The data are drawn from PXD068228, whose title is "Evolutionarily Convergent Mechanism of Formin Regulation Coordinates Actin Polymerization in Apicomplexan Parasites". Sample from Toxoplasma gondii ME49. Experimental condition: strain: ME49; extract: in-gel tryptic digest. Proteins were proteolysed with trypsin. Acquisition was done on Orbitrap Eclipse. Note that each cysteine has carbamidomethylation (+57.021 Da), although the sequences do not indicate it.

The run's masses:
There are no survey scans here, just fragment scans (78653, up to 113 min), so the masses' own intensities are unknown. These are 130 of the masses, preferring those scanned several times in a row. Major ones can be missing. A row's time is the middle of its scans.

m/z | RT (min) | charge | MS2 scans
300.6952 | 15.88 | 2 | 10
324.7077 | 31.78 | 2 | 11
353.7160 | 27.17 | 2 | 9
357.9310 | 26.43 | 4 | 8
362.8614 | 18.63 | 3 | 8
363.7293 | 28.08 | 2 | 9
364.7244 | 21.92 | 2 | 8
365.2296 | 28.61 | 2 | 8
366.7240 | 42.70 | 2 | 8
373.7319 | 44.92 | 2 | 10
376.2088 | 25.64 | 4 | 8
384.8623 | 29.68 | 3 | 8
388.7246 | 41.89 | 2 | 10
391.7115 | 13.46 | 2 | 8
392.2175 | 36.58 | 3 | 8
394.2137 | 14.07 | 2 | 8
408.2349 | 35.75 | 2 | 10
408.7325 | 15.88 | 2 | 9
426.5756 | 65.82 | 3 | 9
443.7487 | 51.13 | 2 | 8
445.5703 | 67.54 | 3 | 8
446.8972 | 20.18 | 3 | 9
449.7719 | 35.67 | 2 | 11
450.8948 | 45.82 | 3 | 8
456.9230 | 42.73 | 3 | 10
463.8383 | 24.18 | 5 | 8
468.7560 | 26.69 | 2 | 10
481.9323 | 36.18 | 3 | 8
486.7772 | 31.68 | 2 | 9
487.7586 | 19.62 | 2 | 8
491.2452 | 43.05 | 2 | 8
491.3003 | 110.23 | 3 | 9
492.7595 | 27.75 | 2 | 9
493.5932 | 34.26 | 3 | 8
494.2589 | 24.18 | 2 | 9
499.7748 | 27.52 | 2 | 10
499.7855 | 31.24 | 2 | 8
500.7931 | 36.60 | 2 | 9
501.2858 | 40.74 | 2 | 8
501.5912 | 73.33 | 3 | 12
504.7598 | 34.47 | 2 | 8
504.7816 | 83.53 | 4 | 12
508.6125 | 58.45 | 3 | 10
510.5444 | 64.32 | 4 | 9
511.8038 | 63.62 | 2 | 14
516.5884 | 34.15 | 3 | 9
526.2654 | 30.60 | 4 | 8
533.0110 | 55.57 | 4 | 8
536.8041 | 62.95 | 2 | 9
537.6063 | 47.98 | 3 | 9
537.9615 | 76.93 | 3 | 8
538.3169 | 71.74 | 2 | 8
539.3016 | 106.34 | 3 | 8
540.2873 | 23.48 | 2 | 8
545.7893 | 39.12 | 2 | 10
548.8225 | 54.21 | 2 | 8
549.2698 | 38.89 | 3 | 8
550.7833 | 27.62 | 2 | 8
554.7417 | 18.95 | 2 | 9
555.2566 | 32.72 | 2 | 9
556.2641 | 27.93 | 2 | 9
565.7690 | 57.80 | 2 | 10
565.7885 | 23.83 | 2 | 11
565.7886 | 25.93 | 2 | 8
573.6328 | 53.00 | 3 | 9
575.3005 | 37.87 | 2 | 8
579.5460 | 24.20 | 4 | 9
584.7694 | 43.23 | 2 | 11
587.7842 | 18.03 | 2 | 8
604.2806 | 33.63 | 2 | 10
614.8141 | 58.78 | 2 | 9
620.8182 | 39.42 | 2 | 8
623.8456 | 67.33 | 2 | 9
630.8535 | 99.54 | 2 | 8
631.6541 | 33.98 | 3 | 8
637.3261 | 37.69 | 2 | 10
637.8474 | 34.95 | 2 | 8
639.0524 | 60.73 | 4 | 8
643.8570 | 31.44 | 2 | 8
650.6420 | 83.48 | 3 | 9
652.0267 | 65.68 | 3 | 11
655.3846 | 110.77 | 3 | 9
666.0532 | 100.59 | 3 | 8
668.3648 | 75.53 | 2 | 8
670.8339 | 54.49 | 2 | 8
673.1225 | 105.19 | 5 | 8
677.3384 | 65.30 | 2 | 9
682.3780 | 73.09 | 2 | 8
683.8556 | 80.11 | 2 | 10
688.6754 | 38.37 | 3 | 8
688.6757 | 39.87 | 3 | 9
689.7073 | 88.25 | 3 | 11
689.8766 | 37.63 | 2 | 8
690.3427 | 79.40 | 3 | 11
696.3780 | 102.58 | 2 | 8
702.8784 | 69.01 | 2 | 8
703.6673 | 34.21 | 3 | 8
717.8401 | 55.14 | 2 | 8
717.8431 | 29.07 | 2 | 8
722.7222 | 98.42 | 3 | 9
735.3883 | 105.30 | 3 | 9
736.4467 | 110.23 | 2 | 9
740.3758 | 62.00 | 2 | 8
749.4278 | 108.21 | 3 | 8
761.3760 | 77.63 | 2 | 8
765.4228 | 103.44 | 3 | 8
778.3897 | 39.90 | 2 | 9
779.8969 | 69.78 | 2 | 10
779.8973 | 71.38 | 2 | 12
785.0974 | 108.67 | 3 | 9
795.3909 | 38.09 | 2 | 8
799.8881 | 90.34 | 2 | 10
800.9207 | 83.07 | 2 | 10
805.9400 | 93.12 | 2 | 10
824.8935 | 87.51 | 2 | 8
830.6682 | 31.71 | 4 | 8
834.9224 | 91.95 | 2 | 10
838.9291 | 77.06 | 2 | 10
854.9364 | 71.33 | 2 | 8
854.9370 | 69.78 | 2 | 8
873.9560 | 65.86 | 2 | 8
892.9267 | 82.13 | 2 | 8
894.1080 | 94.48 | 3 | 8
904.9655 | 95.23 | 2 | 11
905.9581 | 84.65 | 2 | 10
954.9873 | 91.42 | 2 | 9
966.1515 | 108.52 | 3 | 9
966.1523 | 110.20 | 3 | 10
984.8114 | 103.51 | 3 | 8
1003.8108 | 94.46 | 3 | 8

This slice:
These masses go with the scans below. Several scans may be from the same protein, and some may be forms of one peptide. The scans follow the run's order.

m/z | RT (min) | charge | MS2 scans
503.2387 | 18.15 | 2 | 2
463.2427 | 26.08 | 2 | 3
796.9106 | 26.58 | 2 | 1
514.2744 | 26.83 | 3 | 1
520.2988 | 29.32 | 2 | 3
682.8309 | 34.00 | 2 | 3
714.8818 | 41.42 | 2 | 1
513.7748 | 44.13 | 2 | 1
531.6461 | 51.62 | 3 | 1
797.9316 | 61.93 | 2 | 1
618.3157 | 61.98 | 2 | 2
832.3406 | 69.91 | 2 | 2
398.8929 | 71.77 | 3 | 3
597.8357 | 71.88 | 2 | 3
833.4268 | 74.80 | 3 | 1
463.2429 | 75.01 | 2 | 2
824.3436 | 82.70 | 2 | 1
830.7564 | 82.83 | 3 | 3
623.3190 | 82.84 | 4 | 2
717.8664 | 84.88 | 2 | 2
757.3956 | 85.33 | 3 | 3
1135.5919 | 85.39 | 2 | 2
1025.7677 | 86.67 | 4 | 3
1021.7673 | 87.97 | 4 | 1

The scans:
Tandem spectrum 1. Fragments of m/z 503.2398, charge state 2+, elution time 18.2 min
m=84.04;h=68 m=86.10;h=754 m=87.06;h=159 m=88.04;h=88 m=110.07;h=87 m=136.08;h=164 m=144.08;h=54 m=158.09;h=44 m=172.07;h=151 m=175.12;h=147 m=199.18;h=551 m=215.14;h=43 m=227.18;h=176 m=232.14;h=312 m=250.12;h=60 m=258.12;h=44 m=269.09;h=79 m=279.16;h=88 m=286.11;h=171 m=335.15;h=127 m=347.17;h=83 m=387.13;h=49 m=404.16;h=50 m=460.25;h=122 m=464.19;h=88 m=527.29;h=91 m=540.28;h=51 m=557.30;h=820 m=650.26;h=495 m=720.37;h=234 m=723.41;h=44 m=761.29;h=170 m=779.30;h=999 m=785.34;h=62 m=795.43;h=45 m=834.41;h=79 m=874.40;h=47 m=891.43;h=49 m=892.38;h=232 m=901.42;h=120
Top hit: NGNYPIDGR
How sure: secure, 99%
Peak identities: 557.30 y5 | 86.10 L/I immonium | 232.14 y2 | 720.37 y6 | 286.11 b3 | 136.08 Y immonium | 87.06 a1 | 172.07 b2 | 175.12 y1 | 460.25 y4 | 279.16 y5++ | 88.04 D immonium | 347.17 y3 | 834.41 y7 | 269.09 b3-NH3 | 144.08 a2 | 540.28 y5-NH3 | 891.43 y8 | 874.40 y8-NH3 | 158.09 y1-NH3 | 258.12 a3

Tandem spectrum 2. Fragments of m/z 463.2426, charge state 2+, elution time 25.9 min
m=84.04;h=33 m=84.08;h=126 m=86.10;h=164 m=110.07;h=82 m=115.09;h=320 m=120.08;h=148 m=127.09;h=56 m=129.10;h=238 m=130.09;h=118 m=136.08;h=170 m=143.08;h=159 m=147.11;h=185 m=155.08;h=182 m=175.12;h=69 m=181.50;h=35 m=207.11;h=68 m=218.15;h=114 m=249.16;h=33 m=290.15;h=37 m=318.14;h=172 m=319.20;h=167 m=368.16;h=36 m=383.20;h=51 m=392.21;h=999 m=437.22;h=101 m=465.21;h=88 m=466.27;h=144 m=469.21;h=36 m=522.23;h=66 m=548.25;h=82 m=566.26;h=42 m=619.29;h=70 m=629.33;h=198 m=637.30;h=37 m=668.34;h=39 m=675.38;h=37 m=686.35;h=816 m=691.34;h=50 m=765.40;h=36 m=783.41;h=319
Top hit: AAPGYFTAK
How sure: secure, 99%
Peak identities: 392.21 y7++ | 686.35 y6 | 115.09 a2 | 783.41 y7 | 129.10 y1-H2O | 629.33 y5 | 147.11 y1 | 155.08 int. PG | 318.14 int. PGY | 136.08 Y immonium | 319.20 y3 | 143.08 b2 | 120.08 F immonium | 466.27 y4 | 84.08 K-NH3 immonium | 130.09 y1-NH3 | 218.15 y2 | 465.21 int. PGYF | 127.09 int. PG-CO | 383.20 y7-H2O++ | 566.26 int. PGYFT | 668.34 y6-H2O | 637.30 int. PGYFTA | 469.21 int. GYFT | 368.16 int. GYF | 765.40 y7-H2O

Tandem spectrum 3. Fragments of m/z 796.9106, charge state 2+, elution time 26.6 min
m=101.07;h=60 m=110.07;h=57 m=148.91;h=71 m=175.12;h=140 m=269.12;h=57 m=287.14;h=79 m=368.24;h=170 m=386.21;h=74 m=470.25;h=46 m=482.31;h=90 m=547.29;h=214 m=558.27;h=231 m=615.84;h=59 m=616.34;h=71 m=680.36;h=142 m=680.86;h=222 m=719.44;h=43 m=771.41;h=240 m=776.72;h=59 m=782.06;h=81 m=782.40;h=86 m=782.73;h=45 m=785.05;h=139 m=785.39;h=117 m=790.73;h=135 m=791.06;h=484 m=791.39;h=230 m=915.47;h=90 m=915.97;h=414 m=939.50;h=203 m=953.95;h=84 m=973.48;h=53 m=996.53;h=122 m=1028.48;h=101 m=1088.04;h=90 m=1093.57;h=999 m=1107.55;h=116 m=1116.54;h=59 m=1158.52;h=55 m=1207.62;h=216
Top hit: ASQVNPGPAPGSVNAAR
How sure: probable, 90%
Peak identities: 1093.57 y12 | 771.41 y8 | 1207.62 y13 | 547.29 y12++ | 939.50 y10 | 175.12 y1 | 996.53 y11 | 287.14 b3 | 386.21 b4 | 101.07 Q immonium | 269.12 b3-H2O | 470.25 y10++

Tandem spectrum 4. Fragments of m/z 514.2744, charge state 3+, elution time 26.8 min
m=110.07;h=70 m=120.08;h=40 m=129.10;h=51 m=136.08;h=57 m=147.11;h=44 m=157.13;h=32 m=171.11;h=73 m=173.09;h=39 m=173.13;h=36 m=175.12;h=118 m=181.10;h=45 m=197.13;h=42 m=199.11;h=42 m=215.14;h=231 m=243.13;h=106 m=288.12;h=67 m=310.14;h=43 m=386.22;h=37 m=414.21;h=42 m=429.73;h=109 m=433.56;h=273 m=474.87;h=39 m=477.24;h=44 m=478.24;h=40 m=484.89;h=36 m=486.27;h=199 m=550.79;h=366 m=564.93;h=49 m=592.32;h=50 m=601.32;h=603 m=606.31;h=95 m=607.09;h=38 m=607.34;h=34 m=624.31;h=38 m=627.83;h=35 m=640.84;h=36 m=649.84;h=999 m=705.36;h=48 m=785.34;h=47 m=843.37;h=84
Top hit: LEPTELSASGRPQR
How sure: secure, 99%
Peak identities: 649.84 y12++ | 601.32 y11++ | 550.79 y10++ | 433.56 y12+++ | 215.14 a2 | 486.27 y9++ | 175.12 y1 | 429.73 y8++ | 243.13 b2 | 171.11 int. PT-CO | 592.32 y11-H2O++ | 705.36 y13-H2O++ | 181.10 int. PT-H2O | 199.11 int. PT | 386.22 y7++ | 640.84 y12-H2O++

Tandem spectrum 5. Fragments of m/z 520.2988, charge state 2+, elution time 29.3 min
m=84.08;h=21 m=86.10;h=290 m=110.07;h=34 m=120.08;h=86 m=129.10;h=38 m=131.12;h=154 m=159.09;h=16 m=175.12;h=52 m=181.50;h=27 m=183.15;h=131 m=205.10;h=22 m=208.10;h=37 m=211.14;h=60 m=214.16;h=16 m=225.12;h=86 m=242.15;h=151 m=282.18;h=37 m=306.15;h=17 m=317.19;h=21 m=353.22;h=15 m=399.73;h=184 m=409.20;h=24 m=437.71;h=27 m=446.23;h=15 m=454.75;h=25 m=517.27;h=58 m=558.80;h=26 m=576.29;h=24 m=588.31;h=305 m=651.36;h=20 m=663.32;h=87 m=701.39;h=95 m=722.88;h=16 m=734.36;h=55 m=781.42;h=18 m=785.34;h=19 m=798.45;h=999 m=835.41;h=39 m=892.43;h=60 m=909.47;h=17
Top hit: LQPIAAEAAR
How sure: secure, 99%
Peak identities: 798.45 y8 | 588.31 y6 | 86.10 L/I immonium | 399.73 y8++ | 242.15 b2 | 183.15 int. PI-CO | 701.39 y7 | 225.12 b2-NH3 | 211.14 int. PI | 517.27 y5 | 175.12 y1 | 282.18 int. PIA | 454.75 y9-H2O++ | 317.19 y3 | 781.42 y8-NH3 | 909.47 y9-NH3 | 214.16 a2 | 353.22 int. PIAA | 446.23 y4

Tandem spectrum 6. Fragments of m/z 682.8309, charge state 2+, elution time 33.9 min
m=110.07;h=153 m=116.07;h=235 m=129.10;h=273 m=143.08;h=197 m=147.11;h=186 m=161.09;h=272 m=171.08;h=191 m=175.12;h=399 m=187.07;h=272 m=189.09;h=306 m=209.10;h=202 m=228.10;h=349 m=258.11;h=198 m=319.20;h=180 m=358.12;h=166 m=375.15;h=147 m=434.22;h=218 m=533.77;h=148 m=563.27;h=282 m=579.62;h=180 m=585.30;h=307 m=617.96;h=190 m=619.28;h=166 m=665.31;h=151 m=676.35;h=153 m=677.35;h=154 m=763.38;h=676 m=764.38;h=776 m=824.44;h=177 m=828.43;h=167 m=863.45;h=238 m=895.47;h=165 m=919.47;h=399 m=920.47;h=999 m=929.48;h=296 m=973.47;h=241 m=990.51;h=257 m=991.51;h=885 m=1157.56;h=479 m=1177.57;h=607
Top hit: STGEAGVSIEDATK
How sure: secure, 99%
Peak identities: 763.38 y7 | 919.47 y9 | 228.10 b3-H2O | 189.09 b2 | 563.27 y5 | 129.10 y1-H2O | 161.09 a2 | 990.51 y10 | 973.47 y10-NH3 | 434.22 y4 | 258.11 int. GEA | 171.08 b2-H2O | 147.11 y1 | 319.20 y3 | 676.35 y6 | 375.15 b4

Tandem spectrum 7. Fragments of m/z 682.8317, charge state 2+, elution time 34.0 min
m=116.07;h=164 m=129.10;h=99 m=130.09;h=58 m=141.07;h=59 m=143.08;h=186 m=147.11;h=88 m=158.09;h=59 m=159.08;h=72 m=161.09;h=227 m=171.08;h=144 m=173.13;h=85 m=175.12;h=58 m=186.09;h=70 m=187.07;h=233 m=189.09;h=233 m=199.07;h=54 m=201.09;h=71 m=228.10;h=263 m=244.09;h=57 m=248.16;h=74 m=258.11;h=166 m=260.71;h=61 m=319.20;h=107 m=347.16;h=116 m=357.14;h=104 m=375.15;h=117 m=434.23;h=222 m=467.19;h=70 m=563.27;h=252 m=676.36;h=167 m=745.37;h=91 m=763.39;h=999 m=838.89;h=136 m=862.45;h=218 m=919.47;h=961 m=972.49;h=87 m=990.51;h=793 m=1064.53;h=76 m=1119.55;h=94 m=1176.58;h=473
The same precursor as scan 6 and at about the same time. Shared peaks include that scan's y1, y3, y4, y5, y6, y7, y9 and y10.
Top hit: STGEAGVSIEDATK
How sure: secure, 99%
Peak identities: 763.39 y7 | 919.47 y9 | 990.51 y10 | 1176.58 y12 | 228.10 b3-H2O | 563.27 y5 | 189.09 b2 | 187.07 int. GE | 161.09 a2 | 434.23 y4 | 862.45 y8 | 676.36 y6 | 258.11 int. GEA | 171.08 b2-H2O | 375.15 b4 | 347.16 a4 | 319.20 y3 | 357.14 b4-H2O | 129.10 y1-H2O | 1119.55 y11 | 745.37 y7-H2O | 147.11 y1 | 972.49 y10-H2O | 248.16 y2 | 159.08 int. TG | 201.09 int. EA | 141.07 int. TG-H2O | 130.09 y1-NH3

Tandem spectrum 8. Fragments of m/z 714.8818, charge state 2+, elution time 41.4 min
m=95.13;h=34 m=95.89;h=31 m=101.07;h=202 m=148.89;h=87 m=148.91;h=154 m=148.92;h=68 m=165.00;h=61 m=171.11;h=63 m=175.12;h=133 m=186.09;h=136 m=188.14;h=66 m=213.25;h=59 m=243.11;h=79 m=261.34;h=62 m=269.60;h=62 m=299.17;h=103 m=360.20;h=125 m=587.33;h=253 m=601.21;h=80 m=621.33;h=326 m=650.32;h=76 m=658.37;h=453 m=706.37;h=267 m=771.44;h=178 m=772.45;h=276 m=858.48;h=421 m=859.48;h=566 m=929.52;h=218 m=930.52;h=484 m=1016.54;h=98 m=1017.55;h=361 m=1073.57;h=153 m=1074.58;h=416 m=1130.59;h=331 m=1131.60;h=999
Top hit: LGQGGSASLANINAR
How sure: secure, 99%
Peak identities: 658.37 y6 | 858.48 y8 | 1130.59 y12 | 621.33 y13-NH3++ | 706.37 precursor-NH3++ | 587.33 y5 | 929.52 y9 | 101.07 Q immonium | 771.44 y7 | 1073.57 y11 | 186.09 int. GQ | 175.12 y1 | 360.20 y3 | 299.17 b3 | 1016.54 y10 | 243.11 int. GQG | 171.11 b2

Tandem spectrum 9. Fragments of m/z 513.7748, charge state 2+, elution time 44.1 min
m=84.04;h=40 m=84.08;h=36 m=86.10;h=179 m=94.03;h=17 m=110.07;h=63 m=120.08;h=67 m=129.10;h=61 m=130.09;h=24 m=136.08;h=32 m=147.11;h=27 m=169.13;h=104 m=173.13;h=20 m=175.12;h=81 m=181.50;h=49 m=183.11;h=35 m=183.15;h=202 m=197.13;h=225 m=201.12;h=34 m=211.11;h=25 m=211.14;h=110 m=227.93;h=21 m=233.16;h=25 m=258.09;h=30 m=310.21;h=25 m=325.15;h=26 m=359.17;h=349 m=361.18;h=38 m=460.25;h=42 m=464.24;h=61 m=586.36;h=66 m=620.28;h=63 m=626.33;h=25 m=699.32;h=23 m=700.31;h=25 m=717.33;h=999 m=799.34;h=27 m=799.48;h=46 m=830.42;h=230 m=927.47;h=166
Top hit: VPLPCVGER
How sure: secure, 99%
Peak identities: 717.33 y6 | 359.17 y6++ | 830.42 y7 | 197.13 b2 | 183.15 int. PL-CO | 86.10 L/I immonium | 927.47 y8 | 211.14 int. PL | 169.13 a2 | 175.12 y1 | 620.28 y5 | 464.24 y8++ | 460.25 y4 | 84.04 E-H2O immonium | 361.18 y3 | 258.09 int. PC | 700.31 y6-NH3 | 310.21 b3 | 699.32 y6-H2O

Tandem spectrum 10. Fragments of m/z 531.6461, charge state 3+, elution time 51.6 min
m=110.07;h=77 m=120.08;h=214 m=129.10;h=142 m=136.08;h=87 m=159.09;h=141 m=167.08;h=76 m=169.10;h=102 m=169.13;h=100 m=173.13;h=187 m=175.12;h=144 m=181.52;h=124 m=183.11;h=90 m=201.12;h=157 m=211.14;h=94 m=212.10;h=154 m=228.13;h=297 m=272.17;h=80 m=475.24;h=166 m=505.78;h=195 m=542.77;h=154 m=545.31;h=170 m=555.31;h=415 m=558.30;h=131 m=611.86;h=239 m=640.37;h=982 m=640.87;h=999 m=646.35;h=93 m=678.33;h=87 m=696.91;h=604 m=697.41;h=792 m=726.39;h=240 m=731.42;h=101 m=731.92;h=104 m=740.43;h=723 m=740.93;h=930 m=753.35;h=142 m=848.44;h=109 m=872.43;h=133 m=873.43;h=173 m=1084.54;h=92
Top hit: LSLGLVQRPAPGATGR
How sure: secure, 99%
Peak identities: 640.87 y13++ isotope | 640.37 y13++ | 740.93 y15++ isotope | 697.41 y14++ isotope | 740.43 y15++ | 696.91 y14++ | 555.31 y11++ | 228.13 int. VQ | 726.39 y8 | 611.86 y12++ | 505.78 y10++ | 173.13 a2 | 201.12 b2 | 175.12 y1 | 558.30 y6 | 731.92 y15-NH3++ | 169.10 int. PA | 731.42 y15-H2O++ | 183.11 b2-H2O

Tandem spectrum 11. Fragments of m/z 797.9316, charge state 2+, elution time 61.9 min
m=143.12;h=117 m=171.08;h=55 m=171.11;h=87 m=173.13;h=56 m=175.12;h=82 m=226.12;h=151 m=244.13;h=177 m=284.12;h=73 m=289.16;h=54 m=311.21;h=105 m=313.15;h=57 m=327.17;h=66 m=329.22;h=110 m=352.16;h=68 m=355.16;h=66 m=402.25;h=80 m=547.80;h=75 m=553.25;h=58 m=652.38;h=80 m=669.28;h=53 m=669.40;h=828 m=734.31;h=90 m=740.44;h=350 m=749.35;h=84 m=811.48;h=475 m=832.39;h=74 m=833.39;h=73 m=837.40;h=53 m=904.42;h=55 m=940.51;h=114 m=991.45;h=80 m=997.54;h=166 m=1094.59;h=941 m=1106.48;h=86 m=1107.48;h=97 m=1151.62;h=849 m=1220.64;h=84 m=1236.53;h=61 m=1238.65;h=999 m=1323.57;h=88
Top hit: VGSISGPGEAAPGLLNR
How sure: secure, 99%
Peak identities: 1238.65 y13 | 1094.59 y11 | 1151.62 y12 | 669.40 y6 | 811.48 y8 | 740.44 y7 | 244.13 b3 | 997.54 y10 | 226.12 b3-H2O | 143.12 int. GL-CO | 940.51 y9 | 171.11 int. GL | 1220.64 y13-H2O | 175.12 y1 | 652.38 y6-NH3 | 402.25 y3 | 547.80 y11++ | 284.12 int. PGE | 355.16 int. PGEA | 289.16 y2 | 837.40 b10-H2O

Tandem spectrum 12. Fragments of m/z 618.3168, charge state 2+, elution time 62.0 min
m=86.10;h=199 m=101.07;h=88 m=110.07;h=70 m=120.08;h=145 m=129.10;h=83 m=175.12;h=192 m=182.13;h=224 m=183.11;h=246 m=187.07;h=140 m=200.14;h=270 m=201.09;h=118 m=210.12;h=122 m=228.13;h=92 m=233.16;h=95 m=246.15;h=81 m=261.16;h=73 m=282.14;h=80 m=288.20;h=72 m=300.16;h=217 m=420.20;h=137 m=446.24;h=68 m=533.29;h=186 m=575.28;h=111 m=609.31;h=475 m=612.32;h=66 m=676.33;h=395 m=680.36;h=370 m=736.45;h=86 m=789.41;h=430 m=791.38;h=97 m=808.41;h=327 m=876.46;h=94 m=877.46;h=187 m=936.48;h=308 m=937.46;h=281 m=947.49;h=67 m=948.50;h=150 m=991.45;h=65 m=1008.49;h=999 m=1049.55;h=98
Top hit: GELFLTEAEAR
How sure: secure, 99%
Peak identities: 609.31 precursor-H2O++ | 789.41 y7 | 676.33 y6 | 936.48 y8 | 300.16 b3 | 86.10 L/I immonium | 175.12 y1 | 120.08 F immonium | 187.07 b2 | 575.28 y5 | 246.15 y2 | 282.14 b3-H2O | 446.24 y4

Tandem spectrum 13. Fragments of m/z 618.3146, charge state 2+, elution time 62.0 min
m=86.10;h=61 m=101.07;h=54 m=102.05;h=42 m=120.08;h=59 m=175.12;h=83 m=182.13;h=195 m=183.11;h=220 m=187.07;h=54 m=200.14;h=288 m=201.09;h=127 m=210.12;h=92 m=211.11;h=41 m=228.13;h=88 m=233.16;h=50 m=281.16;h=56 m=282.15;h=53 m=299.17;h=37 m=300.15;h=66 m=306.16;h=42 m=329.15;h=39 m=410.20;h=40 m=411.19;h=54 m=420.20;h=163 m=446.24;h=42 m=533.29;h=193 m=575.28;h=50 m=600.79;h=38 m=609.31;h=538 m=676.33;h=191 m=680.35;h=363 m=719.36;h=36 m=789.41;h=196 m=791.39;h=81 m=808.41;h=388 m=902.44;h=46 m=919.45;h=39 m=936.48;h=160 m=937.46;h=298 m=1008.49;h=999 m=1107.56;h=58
Same precursor as scan 12 and at about the same time. Recurring here: that scan's b2, b3, y1, y4, y5, y6, y7 and y8.
Top hit: GELFLTEAEAR
How sure: secure, 99%
Peak identities: 609.31 precursor-H2O++ | 789.41 y7 | 676.33 y6 | 936.48 y8 | 175.12 y1 | 300.15 b3 | 86.10 L/I immonium | 120.08 F immonium | 187.07 b2 | 282.15 b3-H2O | 575.28 y5 | 102.05 E immonium | 446.24 y4 | 919.45 y8-NH3

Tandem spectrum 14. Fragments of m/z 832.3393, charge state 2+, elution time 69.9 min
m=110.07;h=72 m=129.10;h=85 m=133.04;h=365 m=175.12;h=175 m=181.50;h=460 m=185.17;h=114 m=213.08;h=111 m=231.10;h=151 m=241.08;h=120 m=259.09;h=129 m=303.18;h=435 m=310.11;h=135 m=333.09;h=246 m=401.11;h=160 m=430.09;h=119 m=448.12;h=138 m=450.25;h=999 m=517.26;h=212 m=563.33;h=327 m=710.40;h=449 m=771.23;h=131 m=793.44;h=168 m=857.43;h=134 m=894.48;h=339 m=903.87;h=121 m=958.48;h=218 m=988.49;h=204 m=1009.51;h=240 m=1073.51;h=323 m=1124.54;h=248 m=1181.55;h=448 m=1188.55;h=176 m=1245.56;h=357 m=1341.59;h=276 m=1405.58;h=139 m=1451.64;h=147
Top hit: EECGDDTM[+15.9949]FIFGAR
How sure: secure, 99%
Peak identities: 450.25 y4 | 710.40 y6 | 1181.55 y11-CH4SO | 303.18 y3 | 133.04 C(cam) immonium | 1245.56 y11 | 894.48 y8-CH4SO | 563.33 y5 | 1073.51 y9 | 1341.59 y12-CH4SO | 1124.54 y10-CH4SO | 333.09 int. CGD | 1009.51 y9-CH4SO | 958.48 y8 | 1188.55 y10 | 175.12 y1 | 793.44 y7-CH4SO | 401.11 b3-H2O | 231.10 a2 | 1405.58 y12 | 448.12 int. CGDD | 857.43 y7 | 259.09 b2 | 241.08 b2-H2O

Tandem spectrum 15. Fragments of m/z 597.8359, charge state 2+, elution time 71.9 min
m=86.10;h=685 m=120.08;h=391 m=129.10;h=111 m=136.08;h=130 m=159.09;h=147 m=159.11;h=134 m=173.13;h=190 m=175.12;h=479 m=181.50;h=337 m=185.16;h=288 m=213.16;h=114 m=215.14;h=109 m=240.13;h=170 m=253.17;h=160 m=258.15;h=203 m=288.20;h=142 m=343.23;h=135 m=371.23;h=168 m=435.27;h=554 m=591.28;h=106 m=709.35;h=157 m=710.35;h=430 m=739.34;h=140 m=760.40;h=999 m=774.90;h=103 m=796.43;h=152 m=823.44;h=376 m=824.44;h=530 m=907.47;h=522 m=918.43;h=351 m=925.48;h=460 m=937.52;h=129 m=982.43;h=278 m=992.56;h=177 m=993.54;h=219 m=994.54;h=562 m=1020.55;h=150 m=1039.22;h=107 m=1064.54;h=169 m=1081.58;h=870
Top hit: LREVFDFIR
How sure: secure, 99%
Peak identities: 760.40 b6 | 1081.58 y8 | 86.10 L/I immonium | 435.27 y3 | 907.47 b7 | 175.12 y1 | 925.48 y7 | 120.08 F immonium | 992.56 a8 | 253.17 b2-NH3 | 796.43 y6 | 1020.55 b8 | 288.20 y2

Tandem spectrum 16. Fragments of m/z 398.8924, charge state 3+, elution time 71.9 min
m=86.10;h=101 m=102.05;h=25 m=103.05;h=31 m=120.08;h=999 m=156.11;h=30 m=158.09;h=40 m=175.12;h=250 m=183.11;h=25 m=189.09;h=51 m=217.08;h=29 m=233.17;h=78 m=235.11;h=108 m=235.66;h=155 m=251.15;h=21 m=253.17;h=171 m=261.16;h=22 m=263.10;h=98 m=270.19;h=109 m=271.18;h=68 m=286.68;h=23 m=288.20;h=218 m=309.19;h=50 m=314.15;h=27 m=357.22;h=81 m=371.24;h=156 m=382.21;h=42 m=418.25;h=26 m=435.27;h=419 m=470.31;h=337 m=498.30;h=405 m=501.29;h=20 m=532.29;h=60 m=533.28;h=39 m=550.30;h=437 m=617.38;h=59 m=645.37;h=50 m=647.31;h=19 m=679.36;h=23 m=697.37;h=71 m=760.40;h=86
Same neutral mass as scan 15, at another charge and at about the same time. Recurring here: that scan's b6, y1, y2 and y3.
Top hit: LREVFDFIR
How sure: secure, 99%
Peak identities: 120.08 F immonium | 550.30 y4 | 435.27 y3 | 498.30 b4 | 470.31 a4 | 175.12 y1 | 288.20 y2 | 253.17 b2-NH3 | 371.24 a3 | 270.19 b2 | 235.11 int. FD-CO | 86.10 L/I immonium | 263.10 int. FD | 760.40 b6 | 233.17 int. FI-CO | 697.37 y5 | 271.18 y2-NH3 | 532.29 y4-H2O | 617.38 a5 | 645.37 b5 | 382.21 b3-NH3 | 158.09 y1-NH3 | 418.25 y3-NH3 | 102.05 E immonium | 679.36 y5-H2O | 261.16 int. FI

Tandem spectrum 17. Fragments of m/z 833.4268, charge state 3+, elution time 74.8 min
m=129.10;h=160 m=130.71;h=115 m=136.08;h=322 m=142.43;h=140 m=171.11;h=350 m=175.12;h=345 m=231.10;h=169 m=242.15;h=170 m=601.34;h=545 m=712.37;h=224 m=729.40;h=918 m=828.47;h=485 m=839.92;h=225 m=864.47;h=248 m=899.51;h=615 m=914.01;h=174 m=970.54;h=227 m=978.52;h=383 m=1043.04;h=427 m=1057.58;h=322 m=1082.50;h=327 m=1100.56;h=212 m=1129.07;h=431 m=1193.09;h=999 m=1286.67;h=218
Top hit: IGAGDEEVGRVEGTASAAVQGANALR
How sure: secure, 99%
Peak identities: 1193.09 y25++ | 729.40 y7 | 899.51 y9 | 601.34 y6 | 828.47 y8 | 1129.07 y23++ | 1043.04 y21++ | 978.52 y20++ | 171.11 b2 | 175.12 y1 | 1057.58 y11 | 864.47 y18++ | 970.54 y10 | 712.37 y7-NH3 | 1286.67 y14 | 1100.56 y22++ | 914.01 y19++ | 242.15 b3

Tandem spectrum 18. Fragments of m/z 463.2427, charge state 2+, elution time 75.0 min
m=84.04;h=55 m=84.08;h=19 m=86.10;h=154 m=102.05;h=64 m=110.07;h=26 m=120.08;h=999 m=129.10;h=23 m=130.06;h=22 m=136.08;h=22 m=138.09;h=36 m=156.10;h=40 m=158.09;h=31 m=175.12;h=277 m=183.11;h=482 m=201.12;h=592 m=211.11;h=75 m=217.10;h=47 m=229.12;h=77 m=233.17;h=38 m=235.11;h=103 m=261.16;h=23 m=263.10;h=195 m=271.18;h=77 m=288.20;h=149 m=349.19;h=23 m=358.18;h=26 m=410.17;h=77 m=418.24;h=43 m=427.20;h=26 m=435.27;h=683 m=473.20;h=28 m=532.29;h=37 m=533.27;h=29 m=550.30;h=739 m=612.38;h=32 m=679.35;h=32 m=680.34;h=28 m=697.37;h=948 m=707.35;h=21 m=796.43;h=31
Compared with scan 16, the neutral mass is about 269.18 Da lighter. The peaks in common include scan 16's y1, y2, y3, y4 and y5. Moved by the same mass: that scan's b4 to 229.12 (b2 here).
Top hit: EVFDFIR
How sure: secure, 99%
Peak identities: 120.08 F immonium | 697.37 y5 | 550.30 y4 | 435.27 y3 | 201.12 a2 | 175.12 y1 | 263.10 int. FD | 86.10 L/I immonium | 288.20 y2 | 235.11 int. FD-CO | 271.18 y2-NH3 | 229.12 b2 | 410.17 int. FDF | 211.11 b2-H2O | 102.05 a1 | 84.04 E-H2O immonium | 418.24 y3-NH3 | 233.17 int. FI-CO | 532.29 y4-H2O | 679.35 y5-H2O | 796.43 y6 | 158.09 y1-NH3 | 533.27 y4-NH3 | 680.34 y5-NH3 | 473.20 b4-H2O | 358.18 b3-H2O | 261.16 int. FI | 349.19 y5++

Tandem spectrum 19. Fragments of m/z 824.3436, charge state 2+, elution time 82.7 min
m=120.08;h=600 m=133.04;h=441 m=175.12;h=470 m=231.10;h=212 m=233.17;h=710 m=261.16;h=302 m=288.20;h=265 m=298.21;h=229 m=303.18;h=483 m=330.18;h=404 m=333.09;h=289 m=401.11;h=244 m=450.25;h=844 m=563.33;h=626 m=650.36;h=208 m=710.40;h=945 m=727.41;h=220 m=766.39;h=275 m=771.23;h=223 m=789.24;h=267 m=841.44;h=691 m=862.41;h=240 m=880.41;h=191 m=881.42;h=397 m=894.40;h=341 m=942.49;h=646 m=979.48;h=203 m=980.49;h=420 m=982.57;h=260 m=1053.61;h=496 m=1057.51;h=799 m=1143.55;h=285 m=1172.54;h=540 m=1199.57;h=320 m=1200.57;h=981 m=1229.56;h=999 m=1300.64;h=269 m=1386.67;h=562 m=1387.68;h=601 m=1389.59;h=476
Compared with scan 14, the neutral mass is about 15.99 Da lighter. The peaks in common include that scan's y1, y3, y4, y5 and y6. Moved by the same mass: scan 14's y7 to 841.44, y8 to 942.49, y9 to 1057.51, y10 to 1172.54, y11 to 1229.56.
Top hit: EECGDDTMFIFGAR
How sure: secure, 99%
Peak identities: 1229.56 y11 | 710.40 y6 | 450.25 y4 | 1057.51 y9 | 233.17 int. FI-CO | 841.44 y7 | 942.49 y8 | 563.33 y5 | 120.08 F immonium | 1172.54 y10 | 303.18 y3 | 1389.59 y12 | 175.12 y1 | 133.04 C(cam) immonium | 261.16 int. FI | 333.09 int. CGD | 789.24 b7-H2O | 401.11 b3-H2O | 231.10 a2

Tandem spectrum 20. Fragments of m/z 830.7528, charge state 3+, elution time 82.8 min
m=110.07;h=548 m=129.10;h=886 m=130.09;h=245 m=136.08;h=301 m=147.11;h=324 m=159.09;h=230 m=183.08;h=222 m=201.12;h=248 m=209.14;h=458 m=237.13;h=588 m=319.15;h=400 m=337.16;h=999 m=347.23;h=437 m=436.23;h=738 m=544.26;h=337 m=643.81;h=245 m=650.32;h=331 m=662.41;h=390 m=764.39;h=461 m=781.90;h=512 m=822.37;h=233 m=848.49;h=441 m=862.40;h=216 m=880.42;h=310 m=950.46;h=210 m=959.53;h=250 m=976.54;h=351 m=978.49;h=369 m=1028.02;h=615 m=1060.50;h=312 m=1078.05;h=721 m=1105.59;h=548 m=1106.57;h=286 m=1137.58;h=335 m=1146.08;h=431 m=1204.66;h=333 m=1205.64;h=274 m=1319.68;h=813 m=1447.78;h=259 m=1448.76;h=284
Top hit: AQHVVDETYKDVEQWTTLSIK
How sure: secure, 99%
Peak identities: 337.16 b3 | 129.10 y1-H2O | 1319.68 y11 | 436.23 b4 | 1028.02 y17++ | 237.13 int. HV | 110.07 H immonium | 1105.59 y9 | 764.39 y19+++ | 209.14 int. HV-CO | 848.49 y7 | 347.23 y3 | 1146.08 y19++ | 319.15 b3-H2O | 662.41 y6 | 978.49 y16++ | 976.54 y8 | 1137.58 y19-NH3++ | 1204.66 y10 | 650.32 b6 | 147.11 y1 | 880.42 b8 | 136.08 Y immonium | 1447.78 y12 | 959.53 y8-NH3 | 201.12 int. LS | 130.09 y1-NH3 | 643.81 b11++ | 159.09 W immonium | 183.08 b2-NH3 | 862.40 b8-H2O

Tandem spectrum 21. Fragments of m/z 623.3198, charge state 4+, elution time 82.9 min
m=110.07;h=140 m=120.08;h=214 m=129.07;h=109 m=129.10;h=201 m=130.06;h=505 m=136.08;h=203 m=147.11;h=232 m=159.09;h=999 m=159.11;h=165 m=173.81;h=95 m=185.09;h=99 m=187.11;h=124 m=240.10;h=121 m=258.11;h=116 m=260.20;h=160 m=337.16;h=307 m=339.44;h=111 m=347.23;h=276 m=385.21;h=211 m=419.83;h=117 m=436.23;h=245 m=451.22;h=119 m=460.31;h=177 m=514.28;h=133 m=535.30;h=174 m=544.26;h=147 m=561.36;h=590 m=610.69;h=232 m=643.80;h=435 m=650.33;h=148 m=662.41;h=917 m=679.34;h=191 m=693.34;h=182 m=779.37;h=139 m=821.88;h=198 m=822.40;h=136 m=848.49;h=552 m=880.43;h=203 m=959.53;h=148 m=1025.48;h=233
Same neutral mass as scan 20, at another charge and at about the same time. Recurring here: scan 20's b3, b4, b6, b11++, y1, y3, y6 and y7.
Top hit: AQHVVDETYKDVEQWTTLSIK
How sure: secure, 99%
Peak identities: 159.09 W immonium | 662.41 y6 | 561.36 y5 | 848.49 y7 | 643.80 b11++ | 337.16 b3 | 347.23 y3 | 436.23 b4 | 1025.48 b9-H2O | 147.11 y1 | 136.08 Y immonium | 129.10 y1-H2O | 821.88 b14++ | 693.34 b12++ | 460.31 y4 | 535.30 b5 | 260.20 y2 | 650.33 b6 | 959.53 y8-NH3 | 110.07 H immonium | 779.37 b7 | 240.10 int. EQ-H2O | 258.11 int. EQ

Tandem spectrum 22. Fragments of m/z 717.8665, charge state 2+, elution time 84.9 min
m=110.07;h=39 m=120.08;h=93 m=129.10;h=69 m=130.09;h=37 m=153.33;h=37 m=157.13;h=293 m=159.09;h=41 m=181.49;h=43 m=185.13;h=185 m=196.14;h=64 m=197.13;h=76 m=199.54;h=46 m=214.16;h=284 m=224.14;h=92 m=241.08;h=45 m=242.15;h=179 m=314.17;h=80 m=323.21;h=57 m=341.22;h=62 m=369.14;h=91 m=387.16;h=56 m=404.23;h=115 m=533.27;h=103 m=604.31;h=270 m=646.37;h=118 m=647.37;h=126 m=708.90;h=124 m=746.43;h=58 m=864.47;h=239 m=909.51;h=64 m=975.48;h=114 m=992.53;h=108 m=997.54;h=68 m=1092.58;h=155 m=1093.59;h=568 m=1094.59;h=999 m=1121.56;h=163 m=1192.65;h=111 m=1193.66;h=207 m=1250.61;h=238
Top hit: AIEEQFIAEWAK
How sure: secure, 99%
Peak identities: 157.13 a2 | 604.31 y5 | 864.47 y7 | 1250.61 y10 | 185.13 b2 | 1121.56 y9 | 404.23 y3 | 975.48 y8-NH3 | 992.53 y8 | 533.27 y4 | 120.08 F immonium | 314.17 b3 | 129.10 y1-H2O | 159.09 W immonium | 130.09 y1-NH3

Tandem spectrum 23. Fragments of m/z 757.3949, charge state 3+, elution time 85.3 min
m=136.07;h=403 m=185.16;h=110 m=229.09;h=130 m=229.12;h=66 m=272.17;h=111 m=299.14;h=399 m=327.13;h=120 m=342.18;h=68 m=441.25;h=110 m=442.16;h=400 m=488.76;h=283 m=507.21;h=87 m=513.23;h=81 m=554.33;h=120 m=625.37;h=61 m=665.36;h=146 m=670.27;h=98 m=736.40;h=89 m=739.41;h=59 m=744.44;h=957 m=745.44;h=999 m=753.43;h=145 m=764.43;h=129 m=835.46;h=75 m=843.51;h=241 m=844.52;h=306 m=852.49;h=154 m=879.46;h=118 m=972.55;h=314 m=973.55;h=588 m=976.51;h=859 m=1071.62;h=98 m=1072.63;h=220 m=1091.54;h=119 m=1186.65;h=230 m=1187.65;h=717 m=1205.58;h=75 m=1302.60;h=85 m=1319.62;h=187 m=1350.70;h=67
Top hit: LVNNIAQVVNNDPDVNQYLK
How sure: secure, 99%
Peak identities: 976.51 y8 | 136.07 Y immonium | 488.76 y8++ | 1319.62 y11 | 852.49 b8 | 665.36 y5 | 753.43 b7 | 764.43 y6 | 554.33 b5 | 1091.54 y9 | 879.46 y7 | 441.25 b4 | 185.16 a2 | 736.40 b7-NH3 | 1302.60 y11-NH3 | 1205.58 y10 | 835.46 b8-NH3 | 342.18 int. NNI | 625.37 b6
Further peaks fit a co-eluting peptide: YYDVEVPIYVPR, charge 2, m/z 756.89; its peaks: 272.17 y2 | 327.13 b2 | 442.16 b3 | 670.27 b5 | 744.44 y6 | 843.51 y7 | 972.55 y8 | 1071.62 y9 | 1186.65 y10

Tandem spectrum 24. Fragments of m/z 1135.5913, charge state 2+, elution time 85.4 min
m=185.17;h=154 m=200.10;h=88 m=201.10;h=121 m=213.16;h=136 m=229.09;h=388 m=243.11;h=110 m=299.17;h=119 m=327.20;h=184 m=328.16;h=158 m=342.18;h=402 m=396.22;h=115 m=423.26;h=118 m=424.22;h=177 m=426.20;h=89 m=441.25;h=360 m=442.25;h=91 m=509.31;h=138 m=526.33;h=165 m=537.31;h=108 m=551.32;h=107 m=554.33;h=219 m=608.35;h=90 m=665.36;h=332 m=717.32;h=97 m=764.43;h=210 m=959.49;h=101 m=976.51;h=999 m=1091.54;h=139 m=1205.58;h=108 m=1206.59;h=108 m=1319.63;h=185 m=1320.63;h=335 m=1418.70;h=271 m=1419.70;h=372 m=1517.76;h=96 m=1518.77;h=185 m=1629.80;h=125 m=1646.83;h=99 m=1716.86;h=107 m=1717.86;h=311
Same neutral mass as scan 23, in a different charge state and at about the same time. Shared peaks include scan 23's b4, b5, y5, y6, y8, y9, y10 and y11.
Top hit: LVNNIAQVVNNDPDVNQYLK
How sure: secure, 99%
Peak identities: 976.51 y8 | 342.18 int. NNI | 229.09 int. NN | 1419.70 y12 isotope | 441.25 b4 | 665.36 y5 | 1418.70 y12 | 554.33 b5 | 764.43 y6 | 1319.63 y11 | 327.20 b3 | 424.22 b4-NH3 | 328.16 int. VNN | 185.17 a2 | 1091.54 y9 | 213.16 b2 | 201.10 int. NN-CO | 299.17 int. NIA | 423.26 y3 | 243.11 int. NQ | 1206.59 y10 isotope | 537.31 b5-NH3 | 1205.58 y10 | 551.32 y4 | 1716.86 y15 | 959.49 y8-NH3 | 717.32 int. PDVNQY | 1517.76 y13 | 608.35 b6-NH3 | 426.20 int. PDVN | 200.10 int. AQ

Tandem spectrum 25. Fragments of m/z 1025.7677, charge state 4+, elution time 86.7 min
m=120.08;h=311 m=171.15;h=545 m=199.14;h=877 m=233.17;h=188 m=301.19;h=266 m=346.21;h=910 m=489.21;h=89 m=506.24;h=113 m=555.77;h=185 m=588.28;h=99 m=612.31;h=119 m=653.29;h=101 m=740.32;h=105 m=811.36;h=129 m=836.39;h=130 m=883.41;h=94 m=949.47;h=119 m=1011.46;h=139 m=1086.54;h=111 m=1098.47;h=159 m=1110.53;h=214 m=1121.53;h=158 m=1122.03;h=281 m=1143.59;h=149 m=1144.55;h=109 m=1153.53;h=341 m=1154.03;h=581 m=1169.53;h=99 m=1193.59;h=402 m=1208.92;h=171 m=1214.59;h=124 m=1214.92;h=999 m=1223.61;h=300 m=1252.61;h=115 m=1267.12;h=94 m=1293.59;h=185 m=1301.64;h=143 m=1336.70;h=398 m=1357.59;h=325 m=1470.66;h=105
Top hit: VVFLPNYNVSHAQVIIPASDLSQHISTAGTEASGTSNM[+15.9949]K
How sure: probable, 90%
Peak identities: 346.21 b3 | 199.14 b2 | 1154.03 y23++ isotope | 171.15 a2 | 1153.53 y23++ | 1357.59 y14 | 120.08 F immonium | 1122.03 y23-CH4SO++ isotope | 1293.59 y14-CH4SO | 1098.47 y11 | 1121.53 y23-CH4SO++ | 811.36 y8 | 1214.59 y35+++ | 740.32 y7 | 1470.66 y15 | 653.29 y6 | 588.28 int. PNYNV | 489.21 int. PNYN

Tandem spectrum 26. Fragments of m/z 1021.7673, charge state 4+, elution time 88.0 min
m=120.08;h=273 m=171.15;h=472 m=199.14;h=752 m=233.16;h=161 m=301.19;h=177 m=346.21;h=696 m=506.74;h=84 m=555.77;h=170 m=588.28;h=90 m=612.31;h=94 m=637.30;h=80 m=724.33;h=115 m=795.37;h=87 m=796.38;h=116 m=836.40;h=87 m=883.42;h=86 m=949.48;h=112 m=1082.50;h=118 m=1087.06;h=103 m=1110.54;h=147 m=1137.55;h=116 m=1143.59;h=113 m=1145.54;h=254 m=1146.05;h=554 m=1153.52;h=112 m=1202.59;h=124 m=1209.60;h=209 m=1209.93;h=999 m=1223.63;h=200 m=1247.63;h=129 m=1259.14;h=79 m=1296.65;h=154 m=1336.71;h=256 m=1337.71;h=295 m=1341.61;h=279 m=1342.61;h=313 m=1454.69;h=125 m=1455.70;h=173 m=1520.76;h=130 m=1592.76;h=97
Against scan 25, the neutral mass is about 16.00 Da lighter. Shared peaks include that scan's b2 and b3. Moved by the same mass, divided by the ion's charge: that scan's y6 to 637.30, y7 to 724.33, y8 to 795.37, y14 to 1341.61, y23++ to 1145.54.
Top hit: VVFLPNYNVSHAQVIIPASDLSQHISTAGTEASGTSNMK
How sure: probable, 90%
Peak identities: 199.14 b2 | 346.21 b3 | 1146.05 y23++ isotope | 171.15 a2 | 1342.61 y14 isotope | 1341.61 y14 | 120.08 F immonium | 1145.54 y23++ | 1455.70 y15 isotope | 1454.69 y15 | 796.38 y16++ | 724.33 y7 | 1153.52 y12 | 588.28 int. PNYNV | 795.37 y8 | 637.30 y6

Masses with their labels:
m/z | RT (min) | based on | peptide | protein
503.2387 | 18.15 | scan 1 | NGNYPIDGR | Alpha-1,4 glucan phosphorylase (S8EYF4)
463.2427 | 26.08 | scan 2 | AAPGYFTAK | Alpha-1,4 glucan phosphorylase (S8EYF4)
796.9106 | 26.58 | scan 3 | ASQVNPGPAPGSVNAAR | Transporter, major facilitator family protein (S8GIV8)
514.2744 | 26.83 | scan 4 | LEPTELSASGRPQR | Bromo domain-containing protein (S8F219)
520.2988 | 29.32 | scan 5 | LQPIAAEAAR | Bromo domain-containing protein (S8F219)
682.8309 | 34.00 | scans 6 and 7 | STGEAGVSIEDATK | Transporter, major facilitator family protein (S8GIV8)
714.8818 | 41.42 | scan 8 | LGQGGSASLANINAR | Transporter, major facilitator family protein (S8GIV8)
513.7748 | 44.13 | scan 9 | VPLPCVGER | Transporter, major facilitator family protein (S8GIV8)
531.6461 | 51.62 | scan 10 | LSLGLVQRPAPGATGR | Transporter, major facilitator family protein (S8GIV8)
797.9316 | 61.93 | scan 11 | VGSISGPGEAAPGLLNR | Transporter, major facilitator family protein (S8GIV8)
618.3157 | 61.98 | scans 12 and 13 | GELFLTEAEAR | Bromo domain-containing protein (S8F219)
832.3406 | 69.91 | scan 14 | EECGDDTM[+15.9949]FIFGAR | Alpha-1,4 glucan phosphorylase (S8EYF4)
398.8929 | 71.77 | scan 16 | LREVFDFIR | Alpha-1,4 glucan phosphorylase (S8EYF4)
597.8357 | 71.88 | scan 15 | LREVFDFIR | Alpha-1,4 glucan phosphorylase (S8EYF4)
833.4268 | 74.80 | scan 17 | IGAGDEEVGRVEGTASAAVQGANALR | Transporter, major facilitator family protein (S8GIV8)
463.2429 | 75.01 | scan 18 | EVFDFIR | Alpha-1,4 glucan phosphorylase (S8EYF4)
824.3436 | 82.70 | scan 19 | EECGDDTMFIFGAR | Alpha-1,4 glucan phosphorylase (S8EYF4)
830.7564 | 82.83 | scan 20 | AQHVVDETYKDVEQWTTLSIK | Alpha-1,4 glucan phosphorylase (S8EYF4)
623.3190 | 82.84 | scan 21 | AQHVVDETYKDVEQWTTLSIK | Alpha-1,4 glucan phosphorylase (S8EYF4)
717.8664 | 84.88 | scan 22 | AIEEQFIAEWAK | Bromo domain-containing protein (S8F219)
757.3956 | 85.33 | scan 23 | LVNNIAQVVNNDPDVNQYLK | Alpha-1,4 glucan phosphorylase (S8EYF4)
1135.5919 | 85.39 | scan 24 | LVNNIAQVVNNDPDVNQYLK | Alpha-1,4 glucan phosphorylase (S8EYF4)
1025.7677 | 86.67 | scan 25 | VVFLPNYNVSHAQVIIPASDLSQHISTAGTEASGTSNM[+15.9949]K | Alpha-1,4 glucan phosphorylase (S8EYF4)
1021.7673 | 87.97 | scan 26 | VVFLPNYNVSHAQVIIPASDLSQHISTAGTEASGTSNMK | Alpha-1,4 glucan phosphorylase (S8EYF4)

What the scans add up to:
- Scans 1, 2, 14, 15, 16, 18, 19, 20, 21, 23, 24, 25 and 26: 8 peptides of Alpha-1,4 glucan phosphorylase (TGME49_310670, S8EYF4). These scans cover residues 661-669, 674-732, 753-766, 779-796 and 842-862 of its 913 residues.
- Scans 3, 6, 7, 8, 9, 10, 11 and 17: 7 peptides of Transporter, major facilitator family protein (TGME49_253700, S8GIV8). These scans cover residues 447-460, 549-557, 569-610, 656-672, 807-821 and 832-848 of its 1302 residues.
- Scans 4, 5, 12, 13 and 22: 4 peptides of Bromo domain-containing protein (TGME49_264020, S8F219). These scans cover residues 119-141, 158-167 and 201-214 of its 647 residues.